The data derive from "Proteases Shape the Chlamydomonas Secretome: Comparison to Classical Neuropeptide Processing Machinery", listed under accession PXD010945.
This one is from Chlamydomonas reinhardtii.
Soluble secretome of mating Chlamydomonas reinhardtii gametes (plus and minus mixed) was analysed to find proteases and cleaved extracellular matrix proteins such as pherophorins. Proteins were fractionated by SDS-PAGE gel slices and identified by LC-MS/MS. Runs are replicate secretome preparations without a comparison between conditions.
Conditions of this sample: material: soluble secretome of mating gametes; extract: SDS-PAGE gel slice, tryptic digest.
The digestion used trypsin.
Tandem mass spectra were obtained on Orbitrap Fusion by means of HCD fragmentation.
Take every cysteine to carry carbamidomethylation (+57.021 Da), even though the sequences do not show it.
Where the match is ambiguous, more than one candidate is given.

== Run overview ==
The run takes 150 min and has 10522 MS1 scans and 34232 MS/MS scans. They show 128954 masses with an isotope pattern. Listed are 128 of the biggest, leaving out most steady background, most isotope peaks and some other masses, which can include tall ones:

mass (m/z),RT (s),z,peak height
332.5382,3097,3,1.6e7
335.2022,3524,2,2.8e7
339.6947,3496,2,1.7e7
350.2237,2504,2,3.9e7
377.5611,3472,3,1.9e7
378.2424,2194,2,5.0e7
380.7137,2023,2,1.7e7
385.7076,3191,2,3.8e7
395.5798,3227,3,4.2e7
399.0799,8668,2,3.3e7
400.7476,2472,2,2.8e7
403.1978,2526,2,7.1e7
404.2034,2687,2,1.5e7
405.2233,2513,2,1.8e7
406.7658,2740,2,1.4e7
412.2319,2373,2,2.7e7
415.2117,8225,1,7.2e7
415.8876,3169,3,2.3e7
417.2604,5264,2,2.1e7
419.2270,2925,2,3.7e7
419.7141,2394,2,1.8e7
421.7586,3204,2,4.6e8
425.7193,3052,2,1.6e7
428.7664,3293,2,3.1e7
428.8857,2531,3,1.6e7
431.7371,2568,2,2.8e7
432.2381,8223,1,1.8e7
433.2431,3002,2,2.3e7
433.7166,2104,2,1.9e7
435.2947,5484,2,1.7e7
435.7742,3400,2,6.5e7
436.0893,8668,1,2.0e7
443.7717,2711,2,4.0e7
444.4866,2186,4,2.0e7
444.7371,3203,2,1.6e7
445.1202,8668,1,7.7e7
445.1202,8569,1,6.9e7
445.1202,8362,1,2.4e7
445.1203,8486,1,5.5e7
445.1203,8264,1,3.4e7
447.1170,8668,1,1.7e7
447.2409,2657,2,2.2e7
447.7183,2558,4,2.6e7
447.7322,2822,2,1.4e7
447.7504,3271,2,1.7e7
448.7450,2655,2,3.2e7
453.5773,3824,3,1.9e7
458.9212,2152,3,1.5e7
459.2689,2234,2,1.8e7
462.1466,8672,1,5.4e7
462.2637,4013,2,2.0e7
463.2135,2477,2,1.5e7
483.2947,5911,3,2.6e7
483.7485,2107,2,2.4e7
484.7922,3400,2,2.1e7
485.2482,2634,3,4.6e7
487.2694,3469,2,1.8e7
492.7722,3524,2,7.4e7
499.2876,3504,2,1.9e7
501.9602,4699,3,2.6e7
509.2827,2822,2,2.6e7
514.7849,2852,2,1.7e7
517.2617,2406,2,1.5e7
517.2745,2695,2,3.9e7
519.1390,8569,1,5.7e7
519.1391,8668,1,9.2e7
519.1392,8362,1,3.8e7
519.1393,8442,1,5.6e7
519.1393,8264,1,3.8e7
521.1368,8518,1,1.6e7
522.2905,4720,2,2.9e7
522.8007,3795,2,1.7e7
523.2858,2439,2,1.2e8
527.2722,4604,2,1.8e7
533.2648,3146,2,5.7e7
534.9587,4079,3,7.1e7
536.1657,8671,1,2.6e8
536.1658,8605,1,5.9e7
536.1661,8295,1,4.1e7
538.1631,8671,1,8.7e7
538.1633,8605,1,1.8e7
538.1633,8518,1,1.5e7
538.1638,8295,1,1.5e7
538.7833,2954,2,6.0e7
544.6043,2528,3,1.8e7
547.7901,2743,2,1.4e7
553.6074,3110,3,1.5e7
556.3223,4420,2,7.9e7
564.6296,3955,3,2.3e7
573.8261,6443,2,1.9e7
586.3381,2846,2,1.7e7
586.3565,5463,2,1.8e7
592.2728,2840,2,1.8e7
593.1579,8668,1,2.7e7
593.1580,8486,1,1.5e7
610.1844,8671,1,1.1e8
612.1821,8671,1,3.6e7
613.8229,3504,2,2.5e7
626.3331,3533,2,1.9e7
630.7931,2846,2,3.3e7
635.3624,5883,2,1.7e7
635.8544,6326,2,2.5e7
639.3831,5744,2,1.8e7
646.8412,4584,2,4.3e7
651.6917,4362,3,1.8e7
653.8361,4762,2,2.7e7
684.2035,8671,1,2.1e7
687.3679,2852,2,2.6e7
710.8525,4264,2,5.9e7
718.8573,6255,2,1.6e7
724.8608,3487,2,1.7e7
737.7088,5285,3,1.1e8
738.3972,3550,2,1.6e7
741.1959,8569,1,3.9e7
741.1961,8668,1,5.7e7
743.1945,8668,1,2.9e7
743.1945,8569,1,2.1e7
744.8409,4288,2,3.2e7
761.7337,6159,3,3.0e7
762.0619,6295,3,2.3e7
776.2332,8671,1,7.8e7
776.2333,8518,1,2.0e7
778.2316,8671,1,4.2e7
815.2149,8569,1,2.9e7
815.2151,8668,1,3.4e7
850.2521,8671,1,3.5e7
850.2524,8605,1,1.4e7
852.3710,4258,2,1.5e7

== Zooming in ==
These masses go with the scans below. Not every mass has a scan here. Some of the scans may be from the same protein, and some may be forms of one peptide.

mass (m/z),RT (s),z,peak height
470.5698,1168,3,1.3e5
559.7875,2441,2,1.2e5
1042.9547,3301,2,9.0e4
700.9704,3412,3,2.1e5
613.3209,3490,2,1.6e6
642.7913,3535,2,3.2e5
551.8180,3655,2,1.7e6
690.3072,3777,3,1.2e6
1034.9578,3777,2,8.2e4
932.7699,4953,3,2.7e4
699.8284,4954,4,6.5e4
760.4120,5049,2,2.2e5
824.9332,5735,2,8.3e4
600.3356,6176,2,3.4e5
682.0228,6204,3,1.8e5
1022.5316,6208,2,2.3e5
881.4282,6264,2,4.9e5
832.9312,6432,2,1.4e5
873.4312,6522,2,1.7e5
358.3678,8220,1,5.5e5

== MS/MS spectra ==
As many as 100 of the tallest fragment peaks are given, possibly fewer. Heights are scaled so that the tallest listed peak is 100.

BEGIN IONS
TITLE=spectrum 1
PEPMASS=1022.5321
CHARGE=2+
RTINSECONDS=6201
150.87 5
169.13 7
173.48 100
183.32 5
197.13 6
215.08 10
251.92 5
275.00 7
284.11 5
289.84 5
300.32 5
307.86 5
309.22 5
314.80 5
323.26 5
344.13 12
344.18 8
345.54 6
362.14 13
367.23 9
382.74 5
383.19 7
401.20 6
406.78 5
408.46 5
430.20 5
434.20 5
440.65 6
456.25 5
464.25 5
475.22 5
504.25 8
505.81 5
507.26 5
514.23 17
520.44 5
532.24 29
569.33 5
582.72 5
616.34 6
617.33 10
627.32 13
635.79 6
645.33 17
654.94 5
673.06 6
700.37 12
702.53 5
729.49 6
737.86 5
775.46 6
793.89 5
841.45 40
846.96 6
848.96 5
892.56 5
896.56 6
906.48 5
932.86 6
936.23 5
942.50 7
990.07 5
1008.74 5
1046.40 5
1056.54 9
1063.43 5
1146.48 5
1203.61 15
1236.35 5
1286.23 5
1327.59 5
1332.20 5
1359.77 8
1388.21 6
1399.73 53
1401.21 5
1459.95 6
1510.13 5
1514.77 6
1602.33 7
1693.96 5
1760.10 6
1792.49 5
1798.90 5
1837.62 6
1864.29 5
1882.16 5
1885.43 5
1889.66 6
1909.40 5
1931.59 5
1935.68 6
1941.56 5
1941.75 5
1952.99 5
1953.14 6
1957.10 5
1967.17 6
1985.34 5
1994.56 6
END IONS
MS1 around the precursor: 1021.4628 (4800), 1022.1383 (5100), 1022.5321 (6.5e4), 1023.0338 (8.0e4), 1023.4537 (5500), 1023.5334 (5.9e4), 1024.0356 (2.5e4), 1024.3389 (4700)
Top candidate: MTELGIPVFNTPGANANAVK [confident, 99%]
Protein: Phosphoglycerate dehydrogenase (CHLRE_07g344400v5, A0A2K3DKV5)
Fragment matches: 616.34 (y6), 942.50 (y10), 1056.54 (y11), 1399.73 (y14), 700.37 (y14++), 906.48 (y18++), 362.14 (b3), 475.22 (b4), 532.24 (b5), 645.33 (b6), 841.45 (b8), 1203.61 (b11), 215.08 (b2-H2O), 344.13 (b3-H2O), 514.23 (b5-H2O), 627.32 (b6-H2O), 504.25 (a5), 617.33 (a6), 344.18 (internal TEL), 367.23 (internal GIPV), 401.20 (internal TELG)

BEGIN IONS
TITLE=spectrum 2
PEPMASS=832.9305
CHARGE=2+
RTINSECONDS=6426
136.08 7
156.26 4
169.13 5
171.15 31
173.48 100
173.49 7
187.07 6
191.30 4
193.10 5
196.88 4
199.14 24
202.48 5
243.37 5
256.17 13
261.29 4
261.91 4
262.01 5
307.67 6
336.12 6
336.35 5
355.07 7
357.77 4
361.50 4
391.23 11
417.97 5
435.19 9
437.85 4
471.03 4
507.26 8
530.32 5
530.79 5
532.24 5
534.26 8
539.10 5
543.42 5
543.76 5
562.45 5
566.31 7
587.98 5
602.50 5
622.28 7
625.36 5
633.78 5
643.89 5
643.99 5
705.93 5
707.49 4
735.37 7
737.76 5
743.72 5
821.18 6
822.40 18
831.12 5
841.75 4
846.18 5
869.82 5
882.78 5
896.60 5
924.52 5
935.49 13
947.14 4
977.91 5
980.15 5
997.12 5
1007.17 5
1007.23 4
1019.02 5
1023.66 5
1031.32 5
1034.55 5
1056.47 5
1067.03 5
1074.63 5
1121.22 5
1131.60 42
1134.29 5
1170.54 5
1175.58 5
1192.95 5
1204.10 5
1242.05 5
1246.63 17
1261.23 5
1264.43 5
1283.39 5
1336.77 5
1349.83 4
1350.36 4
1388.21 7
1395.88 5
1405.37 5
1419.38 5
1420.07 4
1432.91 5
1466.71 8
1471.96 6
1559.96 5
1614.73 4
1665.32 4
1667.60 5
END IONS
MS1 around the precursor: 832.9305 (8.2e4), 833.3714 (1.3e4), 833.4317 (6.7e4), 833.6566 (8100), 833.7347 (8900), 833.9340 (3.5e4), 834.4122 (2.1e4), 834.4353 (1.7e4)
Top candidate: VVGYDPVLSLDAAW(diox)K [probable, 85%]
Protein: Phosphoglycerate dehydrogenase (CHLRE_07g344400v5, A0A2K3DKV5)
Fragment matches: 507.26 (y4), 622.28 (y5), 735.37 (y6), 822.40 (y7), 935.49 (y8), 1034.55 (y9), 1131.60 (y10), 566.31 (y10++), 1246.63 (y11), 1466.71 (y13), 199.14 (b2), 256.17 (b3), 534.26 (b5), 171.15 (a2), 336.12 (internal GYD), 435.19 (internal VGYD), 625.36 (internal PVLSLD), 136.08 (Y immonium)

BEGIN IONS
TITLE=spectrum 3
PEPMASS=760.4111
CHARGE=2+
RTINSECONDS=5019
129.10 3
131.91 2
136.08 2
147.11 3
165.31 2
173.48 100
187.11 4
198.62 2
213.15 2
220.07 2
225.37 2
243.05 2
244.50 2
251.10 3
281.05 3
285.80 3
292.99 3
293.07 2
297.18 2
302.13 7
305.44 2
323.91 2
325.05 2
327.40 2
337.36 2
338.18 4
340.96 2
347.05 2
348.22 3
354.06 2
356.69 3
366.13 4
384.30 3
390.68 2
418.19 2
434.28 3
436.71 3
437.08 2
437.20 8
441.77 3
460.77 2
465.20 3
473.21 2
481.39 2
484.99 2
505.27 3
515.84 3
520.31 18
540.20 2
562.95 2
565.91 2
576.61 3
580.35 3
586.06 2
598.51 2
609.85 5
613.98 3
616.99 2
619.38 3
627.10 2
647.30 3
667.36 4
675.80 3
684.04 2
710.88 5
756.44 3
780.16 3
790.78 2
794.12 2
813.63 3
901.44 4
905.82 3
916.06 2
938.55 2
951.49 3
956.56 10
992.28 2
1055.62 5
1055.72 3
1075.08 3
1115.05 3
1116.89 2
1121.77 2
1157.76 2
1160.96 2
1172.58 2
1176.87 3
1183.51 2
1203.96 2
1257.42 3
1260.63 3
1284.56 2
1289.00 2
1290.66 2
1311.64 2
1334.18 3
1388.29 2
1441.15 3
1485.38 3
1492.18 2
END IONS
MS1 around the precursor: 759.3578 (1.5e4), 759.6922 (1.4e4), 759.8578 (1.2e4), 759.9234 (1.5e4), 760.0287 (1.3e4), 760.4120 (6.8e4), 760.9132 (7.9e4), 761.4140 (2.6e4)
Top candidate: VSDYVTVHVPYIK [confident, 99%]
Protein: Phosphoglycerate dehydrogenase (CHLRE_07g344400v5, A0A2K3DKV5)
Fragment matches: 147.11 (y1), 520.31 (y4), 619.38 (y5), 756.44 (y6), 956.56 (y8), 1055.62 (y9), 609.85 (y10++), 667.36 (y11++), 710.88 (y12++), 187.11 (b2), 302.13 (b3), 465.20 (b4), 901.44 (b8), 1260.63 (b11), 129.10 (y1-H2O), 938.55 (y8-H2O), 647.30 (b6-H2O), 437.20 (a4), 338.18 (internal TVH), 366.13 (internal SDY), 136.08 (Y immonium)

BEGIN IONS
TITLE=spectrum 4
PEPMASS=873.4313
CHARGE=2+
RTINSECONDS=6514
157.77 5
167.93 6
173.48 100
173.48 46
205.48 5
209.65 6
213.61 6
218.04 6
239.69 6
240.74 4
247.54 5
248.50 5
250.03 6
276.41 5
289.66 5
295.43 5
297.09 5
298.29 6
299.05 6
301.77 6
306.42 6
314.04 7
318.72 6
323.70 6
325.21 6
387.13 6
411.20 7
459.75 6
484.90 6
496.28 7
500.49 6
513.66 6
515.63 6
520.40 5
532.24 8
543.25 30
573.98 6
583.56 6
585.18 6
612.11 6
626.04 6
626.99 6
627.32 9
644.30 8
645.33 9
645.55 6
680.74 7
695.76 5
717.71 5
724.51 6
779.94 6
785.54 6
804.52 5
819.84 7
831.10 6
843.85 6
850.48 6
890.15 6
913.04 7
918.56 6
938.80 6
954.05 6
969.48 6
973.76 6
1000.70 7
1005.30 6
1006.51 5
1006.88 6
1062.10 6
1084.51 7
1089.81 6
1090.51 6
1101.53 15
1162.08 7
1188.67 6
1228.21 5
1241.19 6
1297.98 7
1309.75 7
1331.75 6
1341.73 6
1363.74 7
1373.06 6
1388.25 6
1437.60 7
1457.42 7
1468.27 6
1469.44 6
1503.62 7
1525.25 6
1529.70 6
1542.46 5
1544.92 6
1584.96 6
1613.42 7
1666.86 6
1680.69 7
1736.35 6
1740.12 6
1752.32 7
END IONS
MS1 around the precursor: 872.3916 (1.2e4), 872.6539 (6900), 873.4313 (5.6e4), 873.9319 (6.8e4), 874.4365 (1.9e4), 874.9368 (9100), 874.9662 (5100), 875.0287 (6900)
Compared with scan 1, this peptide measures about 298.20 Da lighter. The peaks in common include that scan's b5 and b6. Shifted by that mass: that scan's y10 to 644.30 (y7 here), y14 to 1101.53 (y11 here).
Top candidate: MTELGIPVFNTPGANAN [probable, 85%]
Protein: Phosphoglycerate dehydrogenase (CHLRE_07g344400v5, A0A2K3DKV5)
Fragment matches: 543.25 (y6), 644.30 (y7), 1101.53 (y11), 532.24 (b5), 645.33 (b6), 1084.51 (y11-NH3), 627.32 (b6-H2O)

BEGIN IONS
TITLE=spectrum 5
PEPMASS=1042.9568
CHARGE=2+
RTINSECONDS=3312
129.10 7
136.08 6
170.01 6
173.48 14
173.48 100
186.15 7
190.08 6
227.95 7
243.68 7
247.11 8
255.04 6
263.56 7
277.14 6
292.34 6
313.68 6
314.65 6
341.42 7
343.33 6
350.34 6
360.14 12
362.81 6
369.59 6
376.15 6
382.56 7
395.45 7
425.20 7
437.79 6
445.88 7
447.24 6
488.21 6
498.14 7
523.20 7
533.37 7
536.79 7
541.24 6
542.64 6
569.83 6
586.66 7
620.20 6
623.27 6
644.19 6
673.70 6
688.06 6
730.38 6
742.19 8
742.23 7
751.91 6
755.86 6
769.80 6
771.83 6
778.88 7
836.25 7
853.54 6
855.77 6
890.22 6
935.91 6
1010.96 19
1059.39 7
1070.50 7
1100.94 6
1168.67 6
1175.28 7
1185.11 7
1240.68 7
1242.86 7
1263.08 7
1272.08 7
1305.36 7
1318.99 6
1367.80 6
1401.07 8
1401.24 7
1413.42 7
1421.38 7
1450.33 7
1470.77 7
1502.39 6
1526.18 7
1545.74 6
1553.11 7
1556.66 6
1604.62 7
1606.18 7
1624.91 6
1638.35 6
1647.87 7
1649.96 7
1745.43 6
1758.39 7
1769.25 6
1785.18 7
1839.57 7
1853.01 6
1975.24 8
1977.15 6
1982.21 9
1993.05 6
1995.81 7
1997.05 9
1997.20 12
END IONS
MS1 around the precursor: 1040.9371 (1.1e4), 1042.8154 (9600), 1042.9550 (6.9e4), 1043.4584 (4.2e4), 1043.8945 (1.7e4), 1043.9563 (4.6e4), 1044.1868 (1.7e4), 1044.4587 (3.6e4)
Top candidate: YTEEVIYKEENM(ox)DYDK [possible, 60%]
Protein: Phosphoglycerate dehydrogenase (CHLRE_07g344400v5, A0A2K3DKV5), if the peptide is right
Fragment matches: 425.20 (y3), 1059.39 (y8), 523.20 (b4), 129.10 (y1-H2O), 623.27 (y5-CH4SO), 247.11 (b2-H2O), 376.15 (b3-H2O), 1010.96 (p-CH4SO++), 136.08 (Y immonium)

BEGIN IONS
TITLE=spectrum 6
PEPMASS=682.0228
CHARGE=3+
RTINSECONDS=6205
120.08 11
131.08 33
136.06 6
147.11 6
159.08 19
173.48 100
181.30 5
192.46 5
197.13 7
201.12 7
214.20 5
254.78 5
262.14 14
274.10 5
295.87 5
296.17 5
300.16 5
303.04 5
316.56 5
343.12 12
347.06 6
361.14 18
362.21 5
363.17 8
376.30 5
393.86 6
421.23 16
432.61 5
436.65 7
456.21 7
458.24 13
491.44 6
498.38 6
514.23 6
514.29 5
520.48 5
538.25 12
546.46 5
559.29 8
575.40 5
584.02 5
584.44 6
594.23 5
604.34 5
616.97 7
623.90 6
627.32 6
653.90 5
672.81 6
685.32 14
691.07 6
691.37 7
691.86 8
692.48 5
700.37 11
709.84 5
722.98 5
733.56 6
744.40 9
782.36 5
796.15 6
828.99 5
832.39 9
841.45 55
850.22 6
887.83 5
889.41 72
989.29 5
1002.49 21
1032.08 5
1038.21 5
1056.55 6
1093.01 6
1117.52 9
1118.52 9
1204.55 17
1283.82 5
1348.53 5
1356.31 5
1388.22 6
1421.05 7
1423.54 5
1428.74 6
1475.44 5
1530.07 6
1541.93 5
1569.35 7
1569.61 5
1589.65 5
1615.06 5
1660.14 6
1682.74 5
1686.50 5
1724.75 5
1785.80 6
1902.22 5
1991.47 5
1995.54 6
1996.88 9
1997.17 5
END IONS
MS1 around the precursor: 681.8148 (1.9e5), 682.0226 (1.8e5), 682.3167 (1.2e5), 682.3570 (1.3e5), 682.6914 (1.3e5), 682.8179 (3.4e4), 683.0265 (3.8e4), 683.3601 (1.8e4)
The same neutral mass as scan 1, in a different charge state and at about the same time. Recurring here: scan 1's b8, y11 and y14++.
Top candidate: MTELGIPVFNTPGANANAVK [probable, 90%]
Protein: Phosphoglycerate dehydrogenase (CHLRE_07g344400v5, A0A2K3DKV5)
Fragment matches: 147.11 (y1), 744.40 (y8), 421.23 (y9++), 1056.55 (y11), 700.37 (y14++), 841.45 (b8), 691.37 (y14-H2O++), 691.86 (y14-NH3++), 514.23 (b5-H2O), 627.32 (b6-H2O), 120.08 (F immonium)
Likely interfering peptide: SASDIGFFFEDK, 2+, precursor 681.81. Ions: 159.08 (b2), 262.14 (y2), 361.14 (b4), 538.25 (y4), 685.32 (y5), 832.39 (y6), 889.41 (y7), 1002.49 (y8), 1117.52 (y9), 1204.55 (y10)

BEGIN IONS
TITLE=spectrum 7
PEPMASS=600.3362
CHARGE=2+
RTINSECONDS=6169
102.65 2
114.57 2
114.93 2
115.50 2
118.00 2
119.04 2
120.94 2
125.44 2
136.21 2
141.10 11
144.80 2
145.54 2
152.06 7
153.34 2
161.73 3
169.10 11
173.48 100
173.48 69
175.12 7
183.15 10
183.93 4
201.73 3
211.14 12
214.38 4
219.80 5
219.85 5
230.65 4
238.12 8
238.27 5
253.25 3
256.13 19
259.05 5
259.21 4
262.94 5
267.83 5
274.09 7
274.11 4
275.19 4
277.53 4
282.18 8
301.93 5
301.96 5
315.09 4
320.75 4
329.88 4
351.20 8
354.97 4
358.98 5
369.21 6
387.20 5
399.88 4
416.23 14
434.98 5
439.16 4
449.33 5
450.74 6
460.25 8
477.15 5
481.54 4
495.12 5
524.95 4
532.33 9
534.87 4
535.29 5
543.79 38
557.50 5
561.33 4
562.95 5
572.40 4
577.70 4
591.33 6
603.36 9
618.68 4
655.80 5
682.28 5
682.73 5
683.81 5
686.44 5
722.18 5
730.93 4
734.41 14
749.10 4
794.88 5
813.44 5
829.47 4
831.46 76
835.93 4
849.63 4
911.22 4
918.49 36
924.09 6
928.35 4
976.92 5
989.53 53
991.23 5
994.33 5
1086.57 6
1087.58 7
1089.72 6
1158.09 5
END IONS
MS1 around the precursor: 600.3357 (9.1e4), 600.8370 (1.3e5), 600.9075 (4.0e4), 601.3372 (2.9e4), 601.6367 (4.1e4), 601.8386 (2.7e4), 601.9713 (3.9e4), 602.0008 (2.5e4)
Top candidate: LPASPMAIMLR [confident, 99%]
Protein: Phosphoglycerate dehydrogenase (CHLRE_07g344400v5, A0A2K3DKV5)
Fragment matches: 175.12 (y1), 532.33 (y4), 603.36 (y5), 734.41 (y6), 831.46 (y7), 416.23 (y7++), 918.49 (y8), 989.53 (y9), 1086.57 (y10), 543.79 (y10++), 211.14 (b2), 282.18 (b3), 369.21 (b4), 450.74 (y8-H2O++), 351.20 (b4-H2O), 183.15 (a2), 591.33 (p-H2O++), 238.12 (internal PAS-H2O), 256.13 (internal PAS), 1087.58 (y10 isotope)

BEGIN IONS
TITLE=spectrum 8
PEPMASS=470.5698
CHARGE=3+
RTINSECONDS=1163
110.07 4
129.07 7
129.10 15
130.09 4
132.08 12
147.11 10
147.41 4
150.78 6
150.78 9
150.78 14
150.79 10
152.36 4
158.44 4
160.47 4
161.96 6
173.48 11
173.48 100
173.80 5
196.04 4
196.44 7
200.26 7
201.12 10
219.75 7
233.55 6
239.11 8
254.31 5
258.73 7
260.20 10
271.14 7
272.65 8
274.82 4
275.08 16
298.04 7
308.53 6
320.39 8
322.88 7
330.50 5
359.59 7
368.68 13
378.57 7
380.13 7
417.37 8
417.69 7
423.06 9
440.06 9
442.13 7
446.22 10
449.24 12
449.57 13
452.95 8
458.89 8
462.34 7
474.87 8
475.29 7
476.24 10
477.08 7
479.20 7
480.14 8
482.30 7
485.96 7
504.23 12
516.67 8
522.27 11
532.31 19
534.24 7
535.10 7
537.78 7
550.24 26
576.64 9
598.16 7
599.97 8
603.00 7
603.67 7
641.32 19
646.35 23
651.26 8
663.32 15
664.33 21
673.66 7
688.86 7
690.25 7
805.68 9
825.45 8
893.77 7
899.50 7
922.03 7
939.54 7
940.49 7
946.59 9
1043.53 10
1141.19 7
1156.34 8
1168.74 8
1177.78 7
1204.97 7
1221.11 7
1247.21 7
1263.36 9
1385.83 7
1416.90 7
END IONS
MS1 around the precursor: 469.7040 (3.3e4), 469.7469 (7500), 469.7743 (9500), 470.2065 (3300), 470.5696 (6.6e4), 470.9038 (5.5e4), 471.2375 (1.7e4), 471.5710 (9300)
Top candidate: GATHHM(ox)INGTNLK [confident, 99%]
Protein: Phosphoglycerate dehydrogenase (CHLRE_07g344400v5, A0A2K3DKV5)
Fragment matches: 147.11 (y1), 260.20 (y2), 475.29 (y4), 532.31 (y5), 646.35 (y6), 1043.53 (y9), 522.27 (y9++), 641.32 (y11++), 129.07 (b2), 504.23 (b5), 651.26 (b6), 129.10 (y1-H2O), 130.09 (y1-NH3), 476.24 (a5), 449.24 (p-CH4SO+++), 110.07 (H immonium), 449.57 (p-CH4SO+++ isotope)

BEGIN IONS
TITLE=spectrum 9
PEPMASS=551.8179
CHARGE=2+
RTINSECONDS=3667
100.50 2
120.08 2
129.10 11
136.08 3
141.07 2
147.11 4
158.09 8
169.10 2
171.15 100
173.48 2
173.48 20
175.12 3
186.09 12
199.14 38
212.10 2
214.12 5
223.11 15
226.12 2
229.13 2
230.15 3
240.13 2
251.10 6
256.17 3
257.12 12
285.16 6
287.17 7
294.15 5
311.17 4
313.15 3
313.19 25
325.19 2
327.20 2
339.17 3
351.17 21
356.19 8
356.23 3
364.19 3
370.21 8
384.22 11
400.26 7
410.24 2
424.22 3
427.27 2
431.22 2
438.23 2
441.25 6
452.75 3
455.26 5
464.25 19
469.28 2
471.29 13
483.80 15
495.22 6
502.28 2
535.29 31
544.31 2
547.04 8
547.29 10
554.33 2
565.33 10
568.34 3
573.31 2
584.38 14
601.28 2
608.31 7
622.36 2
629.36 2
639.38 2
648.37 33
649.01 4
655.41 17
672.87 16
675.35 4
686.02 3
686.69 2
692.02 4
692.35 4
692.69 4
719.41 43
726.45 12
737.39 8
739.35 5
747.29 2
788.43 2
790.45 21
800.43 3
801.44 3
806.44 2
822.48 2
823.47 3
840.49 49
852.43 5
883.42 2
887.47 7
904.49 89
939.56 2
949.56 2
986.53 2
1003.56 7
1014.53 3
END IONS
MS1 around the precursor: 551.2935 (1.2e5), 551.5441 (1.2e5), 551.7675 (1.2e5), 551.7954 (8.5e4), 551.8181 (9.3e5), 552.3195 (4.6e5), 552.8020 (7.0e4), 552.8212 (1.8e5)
Top candidate: VVNAALALGM(ox)K [confident, 99%]
Protein: Phosphoglycerate dehydrogenase (CHLRE_07g344400v5, A0A2K3DKV5)
Fragment matches: 147.11 (y1), 294.15 (y2), 351.17 (y3), 464.25 (y4), 535.29 (y5), 648.37 (y6), 719.41 (y7), 790.45 (y8), 904.49 (y9), 452.75 (y9++), 1003.56 (y10), 502.28 (y10++), 199.14 (b2), 313.19 (b3), 384.22 (b4), 455.26 (b5), 568.34 (b6), 639.38 (b7), 129.10 (y1-H2O), 230.15 (y2-CH4SO), 287.17 (y3-CH4SO), 400.26 (y4-CH4SO), 471.29 (y5-CH4SO), 584.38 (y6-CH4SO), 655.41 (y7-CH4SO), 726.45 (y8-CH4SO), 840.49 (y9-CH4SO), 887.47 (y9-NH3), 939.56 (y10-CH4SO), 986.53 (y10-NH3), 438.23 (b5-NH3), 622.36 (b7-NH3), 171.15 (a2), 356.23 (a4), 427.27 (a5), 158.09 (internal NA-CO), 186.09 (internal NA), 214.12 (internal VN), 256.17 (internal AAL), 257.12 (internal NAA), 285.16 (internal VNA), 327.20 (internal AALA), 356.19 (internal VNAA), 370.21 (internal NAAL)

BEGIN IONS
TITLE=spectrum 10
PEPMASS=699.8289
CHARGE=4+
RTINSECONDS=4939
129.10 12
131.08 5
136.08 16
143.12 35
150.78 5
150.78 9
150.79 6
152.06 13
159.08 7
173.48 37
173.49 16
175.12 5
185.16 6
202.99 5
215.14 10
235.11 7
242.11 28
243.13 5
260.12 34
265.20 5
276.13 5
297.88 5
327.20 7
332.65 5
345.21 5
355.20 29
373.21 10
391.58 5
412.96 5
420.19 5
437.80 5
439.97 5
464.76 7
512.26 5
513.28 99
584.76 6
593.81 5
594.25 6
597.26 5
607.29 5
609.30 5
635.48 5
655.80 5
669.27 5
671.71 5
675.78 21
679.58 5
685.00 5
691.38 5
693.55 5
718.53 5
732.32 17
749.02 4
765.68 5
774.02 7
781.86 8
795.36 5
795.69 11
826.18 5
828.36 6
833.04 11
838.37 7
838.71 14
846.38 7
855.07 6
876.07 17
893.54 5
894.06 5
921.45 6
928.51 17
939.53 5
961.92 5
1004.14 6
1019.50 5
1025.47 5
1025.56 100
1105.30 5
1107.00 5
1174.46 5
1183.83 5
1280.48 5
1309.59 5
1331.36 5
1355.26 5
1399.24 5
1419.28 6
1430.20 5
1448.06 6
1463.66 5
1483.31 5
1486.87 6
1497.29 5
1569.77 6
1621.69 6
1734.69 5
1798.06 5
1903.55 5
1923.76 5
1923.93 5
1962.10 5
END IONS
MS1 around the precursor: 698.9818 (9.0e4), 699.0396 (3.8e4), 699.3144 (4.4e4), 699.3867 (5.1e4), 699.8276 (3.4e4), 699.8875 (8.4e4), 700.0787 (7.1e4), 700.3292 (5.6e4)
Top candidate: GILEGNKYTEEVIYKEENM(ox)DYDK [probable, 90%]
Protein: Phosphoglycerate dehydrogenase (CHLRE_07g344400v5, A0A2K3DKV5)
Fragment matches: 594.25 (y9++), 675.78 (y10++), 732.32 (y11++), 781.86 (y12++), 846.38 (y13++), 1107.00 (y17++), 795.36 (y19+++), 838.37 (y20+++), 876.07 (y21+++), 129.10 (y1-H2O), 143.12 (a2), 136.08 (Y immonium), 795.69 (y19+++ isotope), 838.71 (y20+++ isotope)

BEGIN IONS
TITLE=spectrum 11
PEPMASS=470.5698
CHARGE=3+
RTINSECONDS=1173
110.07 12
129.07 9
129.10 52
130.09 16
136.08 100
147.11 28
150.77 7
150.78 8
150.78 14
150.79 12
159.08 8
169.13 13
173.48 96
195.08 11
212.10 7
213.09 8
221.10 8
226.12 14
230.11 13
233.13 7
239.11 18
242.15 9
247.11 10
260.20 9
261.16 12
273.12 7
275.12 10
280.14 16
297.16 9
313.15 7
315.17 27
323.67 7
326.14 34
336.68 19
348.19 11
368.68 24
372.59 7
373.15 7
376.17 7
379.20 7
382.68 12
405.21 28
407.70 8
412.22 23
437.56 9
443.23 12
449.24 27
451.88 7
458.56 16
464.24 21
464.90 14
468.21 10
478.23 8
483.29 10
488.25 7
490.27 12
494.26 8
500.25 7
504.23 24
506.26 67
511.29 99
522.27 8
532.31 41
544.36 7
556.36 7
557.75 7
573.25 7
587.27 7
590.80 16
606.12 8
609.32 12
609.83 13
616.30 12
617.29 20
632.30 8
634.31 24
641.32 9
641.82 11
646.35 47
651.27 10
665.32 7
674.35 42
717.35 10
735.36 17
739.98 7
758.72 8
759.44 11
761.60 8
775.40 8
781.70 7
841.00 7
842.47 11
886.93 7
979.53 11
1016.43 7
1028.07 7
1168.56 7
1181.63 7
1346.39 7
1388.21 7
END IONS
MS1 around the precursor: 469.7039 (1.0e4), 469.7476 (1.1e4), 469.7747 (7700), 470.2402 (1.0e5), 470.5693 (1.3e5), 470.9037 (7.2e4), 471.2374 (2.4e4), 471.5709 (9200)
Same precursor as scan 8 and at about the same time. The peaks in common include that scan's b5, b6, y1, y2, y5, y6, y9++ and y11++.
Top candidate: GATHHM(ox)INGTNLK [confident, 99%]
Protein: Phosphoglycerate dehydrogenase (CHLRE_07g344400v5, A0A2K3DKV5)
Fragment matches: 147.11 (y1), 260.20 (y2), 532.31 (y5), 646.35 (y6), 759.44 (y7), 522.27 (y9++), 590.80 (y10++), 641.32 (y11++), 129.07 (b2), 230.11 (b3), 504.23 (b5), 651.27 (b6), 326.14 (b6++), 382.68 (b7++), 468.21 (b9++), 632.30 (b12++), 129.10 (y1-H2O), 130.09 (y1-NH3), 315.17 (y6-NH3++), 842.47 (y8-CH4SO), 979.53 (y9-CH4SO), 490.27 (y9-CH4SO++), 609.32 (y11-CH4SO++), 212.10 (b3-H2O), 587.27 (b6-CH4SO), 449.24 (p-CH4SO+++), 464.90 (p-NH3+++), 273.12 (internal NGT), 376.17 (internal THH), 110.07 (H immonium), 609.83 (y11-CH4SO++ isotope), 641.82 (y11++ isotope)
Likely interfering peptide: KGEPVYTQTGSNK, 3+, precursor 470.24. Ions: 261.16 (y2), 348.19 (y3), 405.21 (y4), 412.22 (b4), 506.26 (y5), 511.29 (b5), 634.31 (y6), 674.35 (b6), 735.36 (y7), 775.40 (b7)

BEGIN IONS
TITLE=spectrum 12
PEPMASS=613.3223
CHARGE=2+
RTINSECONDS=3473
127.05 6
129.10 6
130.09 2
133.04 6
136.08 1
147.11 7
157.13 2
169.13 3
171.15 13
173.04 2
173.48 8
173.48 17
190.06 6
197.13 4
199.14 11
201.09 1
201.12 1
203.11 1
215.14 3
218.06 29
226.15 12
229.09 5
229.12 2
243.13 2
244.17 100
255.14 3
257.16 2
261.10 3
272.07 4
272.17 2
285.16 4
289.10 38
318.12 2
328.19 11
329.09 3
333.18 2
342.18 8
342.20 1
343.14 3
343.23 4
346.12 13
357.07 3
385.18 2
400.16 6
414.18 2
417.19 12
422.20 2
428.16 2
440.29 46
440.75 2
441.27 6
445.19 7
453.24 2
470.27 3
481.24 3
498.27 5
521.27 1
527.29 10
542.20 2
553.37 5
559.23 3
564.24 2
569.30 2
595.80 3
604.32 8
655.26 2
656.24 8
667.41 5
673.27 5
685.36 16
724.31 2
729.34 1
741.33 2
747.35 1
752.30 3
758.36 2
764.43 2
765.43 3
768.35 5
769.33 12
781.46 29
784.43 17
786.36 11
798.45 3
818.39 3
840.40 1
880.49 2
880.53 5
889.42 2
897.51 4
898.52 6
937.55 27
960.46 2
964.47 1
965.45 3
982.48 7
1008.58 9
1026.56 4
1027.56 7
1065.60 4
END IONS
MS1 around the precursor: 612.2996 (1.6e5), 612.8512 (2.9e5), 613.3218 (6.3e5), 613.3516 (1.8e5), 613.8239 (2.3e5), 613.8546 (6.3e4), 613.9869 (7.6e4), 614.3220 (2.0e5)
Top candidate: CGAGVNNIPVPK [confident, 99%]
Protein: Phosphoglycerate dehydrogenase (CHLRE_07g344400v5, A0A2K3DKV5)
Fragment matches: 147.11 (y1), 244.17 (y2), 343.23 (y3), 440.29 (y4), 553.37 (y5), 667.41 (y6), 781.46 (y7), 880.53 (y8), 937.55 (y9), 1008.58 (y10), 1065.60 (y11), 218.06 (b2), 289.10 (b3), 346.12 (b4), 445.19 (b5), 559.23 (b6), 673.27 (b7), 786.36 (b8), 982.48 (b10), 129.10 (y1-H2O), 130.09 (y1-NH3), 226.15 (y2-H2O), 764.43 (y7-NH3), 542.20 (b6-NH3), 655.26 (b7-H2O), 656.24 (b7-NH3), 768.35 (b8-H2O), 769.33 (b8-NH3), 964.47 (b10-H2O), 965.45 (b10-NH3), 133.04 (a1), 190.06 (a2), 261.10 (a3), 318.12 (a4), 417.19 (a5), 758.36 (a8), 604.32 (p-H2O++), 169.13 (internal PV-CO), 197.13 (internal PV), 229.09 (internal NN), 285.16 (internal GAGV), 342.18 (internal NNI), 385.18 (internal GVNN)
Likely interfering peptide: VVEIVASPSAPR, 2+, precursor 612.85. Ions: 199.14 (b2), 272.17 (y2), 328.19 (b3), 441.27 (b4), 527.29 (y5), 685.36 (y7), 784.43 (y8), 897.51 (y9), 1026.56 (y10)

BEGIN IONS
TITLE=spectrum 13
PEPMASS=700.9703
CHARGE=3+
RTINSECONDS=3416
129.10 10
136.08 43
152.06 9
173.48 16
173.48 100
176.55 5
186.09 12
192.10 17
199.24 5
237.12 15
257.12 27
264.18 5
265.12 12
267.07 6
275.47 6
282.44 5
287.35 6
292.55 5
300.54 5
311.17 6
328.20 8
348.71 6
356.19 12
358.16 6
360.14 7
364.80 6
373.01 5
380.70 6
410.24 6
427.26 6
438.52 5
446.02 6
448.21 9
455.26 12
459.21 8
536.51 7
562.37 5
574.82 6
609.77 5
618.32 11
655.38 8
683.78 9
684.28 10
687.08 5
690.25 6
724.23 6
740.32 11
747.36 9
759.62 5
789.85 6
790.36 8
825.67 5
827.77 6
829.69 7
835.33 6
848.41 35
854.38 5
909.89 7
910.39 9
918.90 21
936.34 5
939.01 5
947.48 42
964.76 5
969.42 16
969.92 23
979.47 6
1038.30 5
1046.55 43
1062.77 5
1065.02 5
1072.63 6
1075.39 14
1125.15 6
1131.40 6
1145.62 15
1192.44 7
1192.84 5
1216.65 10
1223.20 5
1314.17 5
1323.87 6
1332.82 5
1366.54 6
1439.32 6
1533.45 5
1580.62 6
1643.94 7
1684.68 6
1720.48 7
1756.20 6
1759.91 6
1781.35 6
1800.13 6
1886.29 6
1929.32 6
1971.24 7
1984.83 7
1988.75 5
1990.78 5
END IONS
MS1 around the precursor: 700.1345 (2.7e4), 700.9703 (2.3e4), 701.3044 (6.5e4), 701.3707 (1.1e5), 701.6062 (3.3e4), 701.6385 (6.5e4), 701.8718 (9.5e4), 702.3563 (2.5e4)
Top candidate: YTEEVIYKEENM(diox)DYDK [unlikely, 35%]
Protein: Phosphoglycerate dehydrogenase (CHLRE_07g344400v5, A0A2K3DKV5), if the peptide is right
Fragment matches: 1075.39 (y8), 1366.54 (y10), 683.78 (y10++), 740.32 (y11++), 789.85 (y12++), 854.38 (y13++), 918.90 (y14++), 969.42 (y15++), 265.12 (b2), 129.10 (y1-H2O), 909.89 (y14-H2O++), 237.12 (a2), 136.08 (Y immonium), 684.28 (y10++ isotope), 790.36 (y12++ isotope), 910.39 (y14-H2O++ isotope), 969.92 (y15++ isotope)

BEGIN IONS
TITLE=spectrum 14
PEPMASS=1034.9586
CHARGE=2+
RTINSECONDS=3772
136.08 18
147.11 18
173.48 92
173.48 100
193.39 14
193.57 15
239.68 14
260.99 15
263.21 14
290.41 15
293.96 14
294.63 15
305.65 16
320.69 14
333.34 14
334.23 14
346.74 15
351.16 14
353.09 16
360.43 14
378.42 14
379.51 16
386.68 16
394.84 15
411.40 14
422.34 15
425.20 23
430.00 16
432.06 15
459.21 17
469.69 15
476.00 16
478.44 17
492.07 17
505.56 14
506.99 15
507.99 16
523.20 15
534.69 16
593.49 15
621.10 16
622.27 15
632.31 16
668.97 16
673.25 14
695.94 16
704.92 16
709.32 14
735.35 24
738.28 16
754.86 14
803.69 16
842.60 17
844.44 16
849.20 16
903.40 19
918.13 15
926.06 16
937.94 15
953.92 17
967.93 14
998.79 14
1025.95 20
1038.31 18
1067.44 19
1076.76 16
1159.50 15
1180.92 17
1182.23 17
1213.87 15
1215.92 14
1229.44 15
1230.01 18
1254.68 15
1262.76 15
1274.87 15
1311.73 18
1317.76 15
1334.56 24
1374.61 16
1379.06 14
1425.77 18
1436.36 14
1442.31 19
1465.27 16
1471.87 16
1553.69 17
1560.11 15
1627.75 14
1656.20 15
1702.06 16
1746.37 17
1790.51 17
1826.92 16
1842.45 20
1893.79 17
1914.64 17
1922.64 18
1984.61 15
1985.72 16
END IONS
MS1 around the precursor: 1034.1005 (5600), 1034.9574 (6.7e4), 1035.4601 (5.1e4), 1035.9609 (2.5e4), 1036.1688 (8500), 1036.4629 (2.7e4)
Top candidate: YTEEVIYKEENMDYDK [probable, 90%]
Protein: Phosphoglycerate dehydrogenase (CHLRE_07g344400v5, A0A2K3DKV5)
Fragment matches: 147.11 (y1), 425.20 (y3), 1334.56 (y10), 523.20 (b4), 622.27 (b5), 735.35 (b6), 1025.95 (p-H2O++), 136.08 (Y immonium)

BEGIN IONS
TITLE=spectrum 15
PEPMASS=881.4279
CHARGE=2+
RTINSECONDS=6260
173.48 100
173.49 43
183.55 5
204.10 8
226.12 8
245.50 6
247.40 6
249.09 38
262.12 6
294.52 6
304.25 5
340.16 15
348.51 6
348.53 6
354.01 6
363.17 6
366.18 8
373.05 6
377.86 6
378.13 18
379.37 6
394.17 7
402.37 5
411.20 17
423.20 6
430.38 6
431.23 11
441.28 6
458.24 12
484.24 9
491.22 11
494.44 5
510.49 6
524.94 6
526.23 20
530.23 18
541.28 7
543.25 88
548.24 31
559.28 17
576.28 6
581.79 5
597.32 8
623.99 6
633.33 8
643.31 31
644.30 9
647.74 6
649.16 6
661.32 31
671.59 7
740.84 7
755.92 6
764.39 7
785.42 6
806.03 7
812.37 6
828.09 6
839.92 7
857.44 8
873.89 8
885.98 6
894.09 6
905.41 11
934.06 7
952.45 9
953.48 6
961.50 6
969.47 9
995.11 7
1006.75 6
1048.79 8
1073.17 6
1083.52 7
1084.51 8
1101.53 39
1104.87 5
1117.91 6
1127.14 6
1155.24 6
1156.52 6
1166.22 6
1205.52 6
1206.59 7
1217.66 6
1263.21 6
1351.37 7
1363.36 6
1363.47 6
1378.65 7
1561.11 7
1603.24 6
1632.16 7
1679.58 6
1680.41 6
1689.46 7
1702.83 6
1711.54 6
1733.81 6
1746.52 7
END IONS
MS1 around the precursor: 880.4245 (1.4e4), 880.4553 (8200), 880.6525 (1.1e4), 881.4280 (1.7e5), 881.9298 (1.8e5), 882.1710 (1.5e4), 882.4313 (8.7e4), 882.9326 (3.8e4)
Relative to scan 4, the neutral mass is about 15.99 Da heavier. Recurring here: scan 4's y6, y7 and y11. Shifted by that mass: that scan's b5 to 548.24, b6 to 661.32.
Top candidate: M(ox)TELGIPVFNTPGANAN [confident, 99%]
Protein: Phosphoglycerate dehydrogenase (CHLRE_07g344400v5, A0A2K3DKV5)
Fragment matches: 204.10 (y2), 543.25 (y6), 644.30 (y7), 905.41 (y9), 1101.53 (y11), 249.09 (b2), 378.13 (b3), 491.22 (b4), 548.24 (b5), 661.32 (b6), 857.44 (b8), 526.23 (y6-NH3), 1083.52 (y11-H2O), 1084.51 (y11-NH3), 484.24 (b5-CH4SO), 530.23 (b5-H2O), 597.32 (b6-CH4SO), 643.31 (b6-H2O), 633.33 (a6), 226.12 (internal PGA), 340.16 (internal PGAN), 363.17 (internal FNT), 411.20 (internal PGANA), 458.24 (internal PVFN), 559.28 (internal PVFNT)

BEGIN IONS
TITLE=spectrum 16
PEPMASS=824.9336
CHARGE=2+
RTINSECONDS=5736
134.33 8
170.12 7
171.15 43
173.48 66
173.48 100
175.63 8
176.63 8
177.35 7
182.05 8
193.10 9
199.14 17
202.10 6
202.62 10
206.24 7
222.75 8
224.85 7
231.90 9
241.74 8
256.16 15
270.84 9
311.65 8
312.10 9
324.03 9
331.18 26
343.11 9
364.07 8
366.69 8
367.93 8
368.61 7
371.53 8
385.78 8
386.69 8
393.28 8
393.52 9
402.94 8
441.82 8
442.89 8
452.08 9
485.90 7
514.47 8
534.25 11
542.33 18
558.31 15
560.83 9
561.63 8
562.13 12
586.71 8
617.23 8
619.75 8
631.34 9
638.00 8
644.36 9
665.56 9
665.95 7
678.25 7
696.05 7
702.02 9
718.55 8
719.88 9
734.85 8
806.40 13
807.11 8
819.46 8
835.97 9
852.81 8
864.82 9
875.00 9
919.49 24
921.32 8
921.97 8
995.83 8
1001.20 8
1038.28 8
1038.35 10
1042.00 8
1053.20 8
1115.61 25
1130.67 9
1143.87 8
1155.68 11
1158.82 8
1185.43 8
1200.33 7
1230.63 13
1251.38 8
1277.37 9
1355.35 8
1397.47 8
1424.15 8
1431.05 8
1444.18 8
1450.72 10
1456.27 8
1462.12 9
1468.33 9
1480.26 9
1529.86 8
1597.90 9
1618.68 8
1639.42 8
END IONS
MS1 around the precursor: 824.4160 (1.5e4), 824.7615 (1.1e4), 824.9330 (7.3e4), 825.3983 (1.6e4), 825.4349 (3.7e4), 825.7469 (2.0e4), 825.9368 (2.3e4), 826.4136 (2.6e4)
Top candidate: VVGYDPVLSLDAAW(ox)K [possible, 40%]
Protein: Phosphoglycerate dehydrogenase (CHLRE_07g344400v5, A0A2K3DKV5), if the peptide is right
Fragment matches: 806.40 (y7), 919.49 (y8), 1115.61 (y10), 558.31 (y10++), 1230.63 (y11), 1450.72 (y13), 199.14 (b2), 256.16 (b3), 534.25 (b5), 331.18 (y2-H2O), 171.15 (a2)

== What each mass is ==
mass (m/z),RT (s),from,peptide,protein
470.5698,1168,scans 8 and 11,GATHHM(ox)INGTNLK,Phosphoglycerate dehydrogenase (A0A2K3DKV5)
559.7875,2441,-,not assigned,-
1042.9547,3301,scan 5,YTEEVIYKEENM(ox)DYDK (uncertain),"Phosphoglycerate dehydrogenase (A0A2K3DKV5), if the peptide is right"
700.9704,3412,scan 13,YTEEVIYKEENM(diox)DYDK (only a guess),"Phosphoglycerate dehydrogenase (A0A2K3DKV5), if the peptide is right"
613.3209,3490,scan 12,CGAGVNNIPVPK,Phosphoglycerate dehydrogenase (A0A2K3DKV5)
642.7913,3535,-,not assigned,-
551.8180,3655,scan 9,VVNAALALGM(ox)K,Phosphoglycerate dehydrogenase (A0A2K3DKV5)
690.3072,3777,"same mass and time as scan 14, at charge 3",YTEEVIYKEENMDYDK,Phosphoglycerate dehydrogenase (A0A2K3DKV5)
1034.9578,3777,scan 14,YTEEVIYKEENMDYDK,Phosphoglycerate dehydrogenase (A0A2K3DKV5)
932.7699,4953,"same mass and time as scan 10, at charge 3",GILEGNKYTEEVIYKEENM(ox)DYDK,Phosphoglycerate dehydrogenase (A0A2K3DKV5)
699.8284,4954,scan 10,GILEGNKYTEEVIYKEENM(ox)DYDK,Phosphoglycerate dehydrogenase (A0A2K3DKV5)
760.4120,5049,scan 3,VSDYVTVHVPYIK,Phosphoglycerate dehydrogenase (A0A2K3DKV5)
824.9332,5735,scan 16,VVGYDPVLSLDAAW(ox)K (only a guess),"Phosphoglycerate dehydrogenase (A0A2K3DKV5), if the peptide is right"
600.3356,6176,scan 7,LPASPMAIMLR,Phosphoglycerate dehydrogenase (A0A2K3DKV5)
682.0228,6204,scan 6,MTELGIPVFNTPGANANAVK,Phosphoglycerate dehydrogenase (A0A2K3DKV5)
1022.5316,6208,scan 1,MTELGIPVFNTPGANANAVK,Phosphoglycerate dehydrogenase (A0A2K3DKV5)
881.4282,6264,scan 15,M(ox)TELGIPVFNTPGANAN,Phosphoglycerate dehydrogenase (A0A2K3DKV5)
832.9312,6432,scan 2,VVGYDPVLSLDAAW(diox)K,Phosphoglycerate dehydrogenase (A0A2K3DKV5)
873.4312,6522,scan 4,MTELGIPVFNTPGANAN,Phosphoglycerate dehydrogenase (A0A2K3DKV5)
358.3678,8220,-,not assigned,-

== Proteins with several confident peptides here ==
- Scans 1, 2, 3, 4, 6, 7, 8, 9, 10, 11, 12, 14 and 15: 10 peptides of Phosphoglycerate dehydrogenase (CHLRE_07g344400v5, A0A2K3DKV5). These scans cover residues 114-124, 143-174, 187-209, 243-268 and 286-311 of its 509 residues. Scans 5, 13 and 16 may belong here too.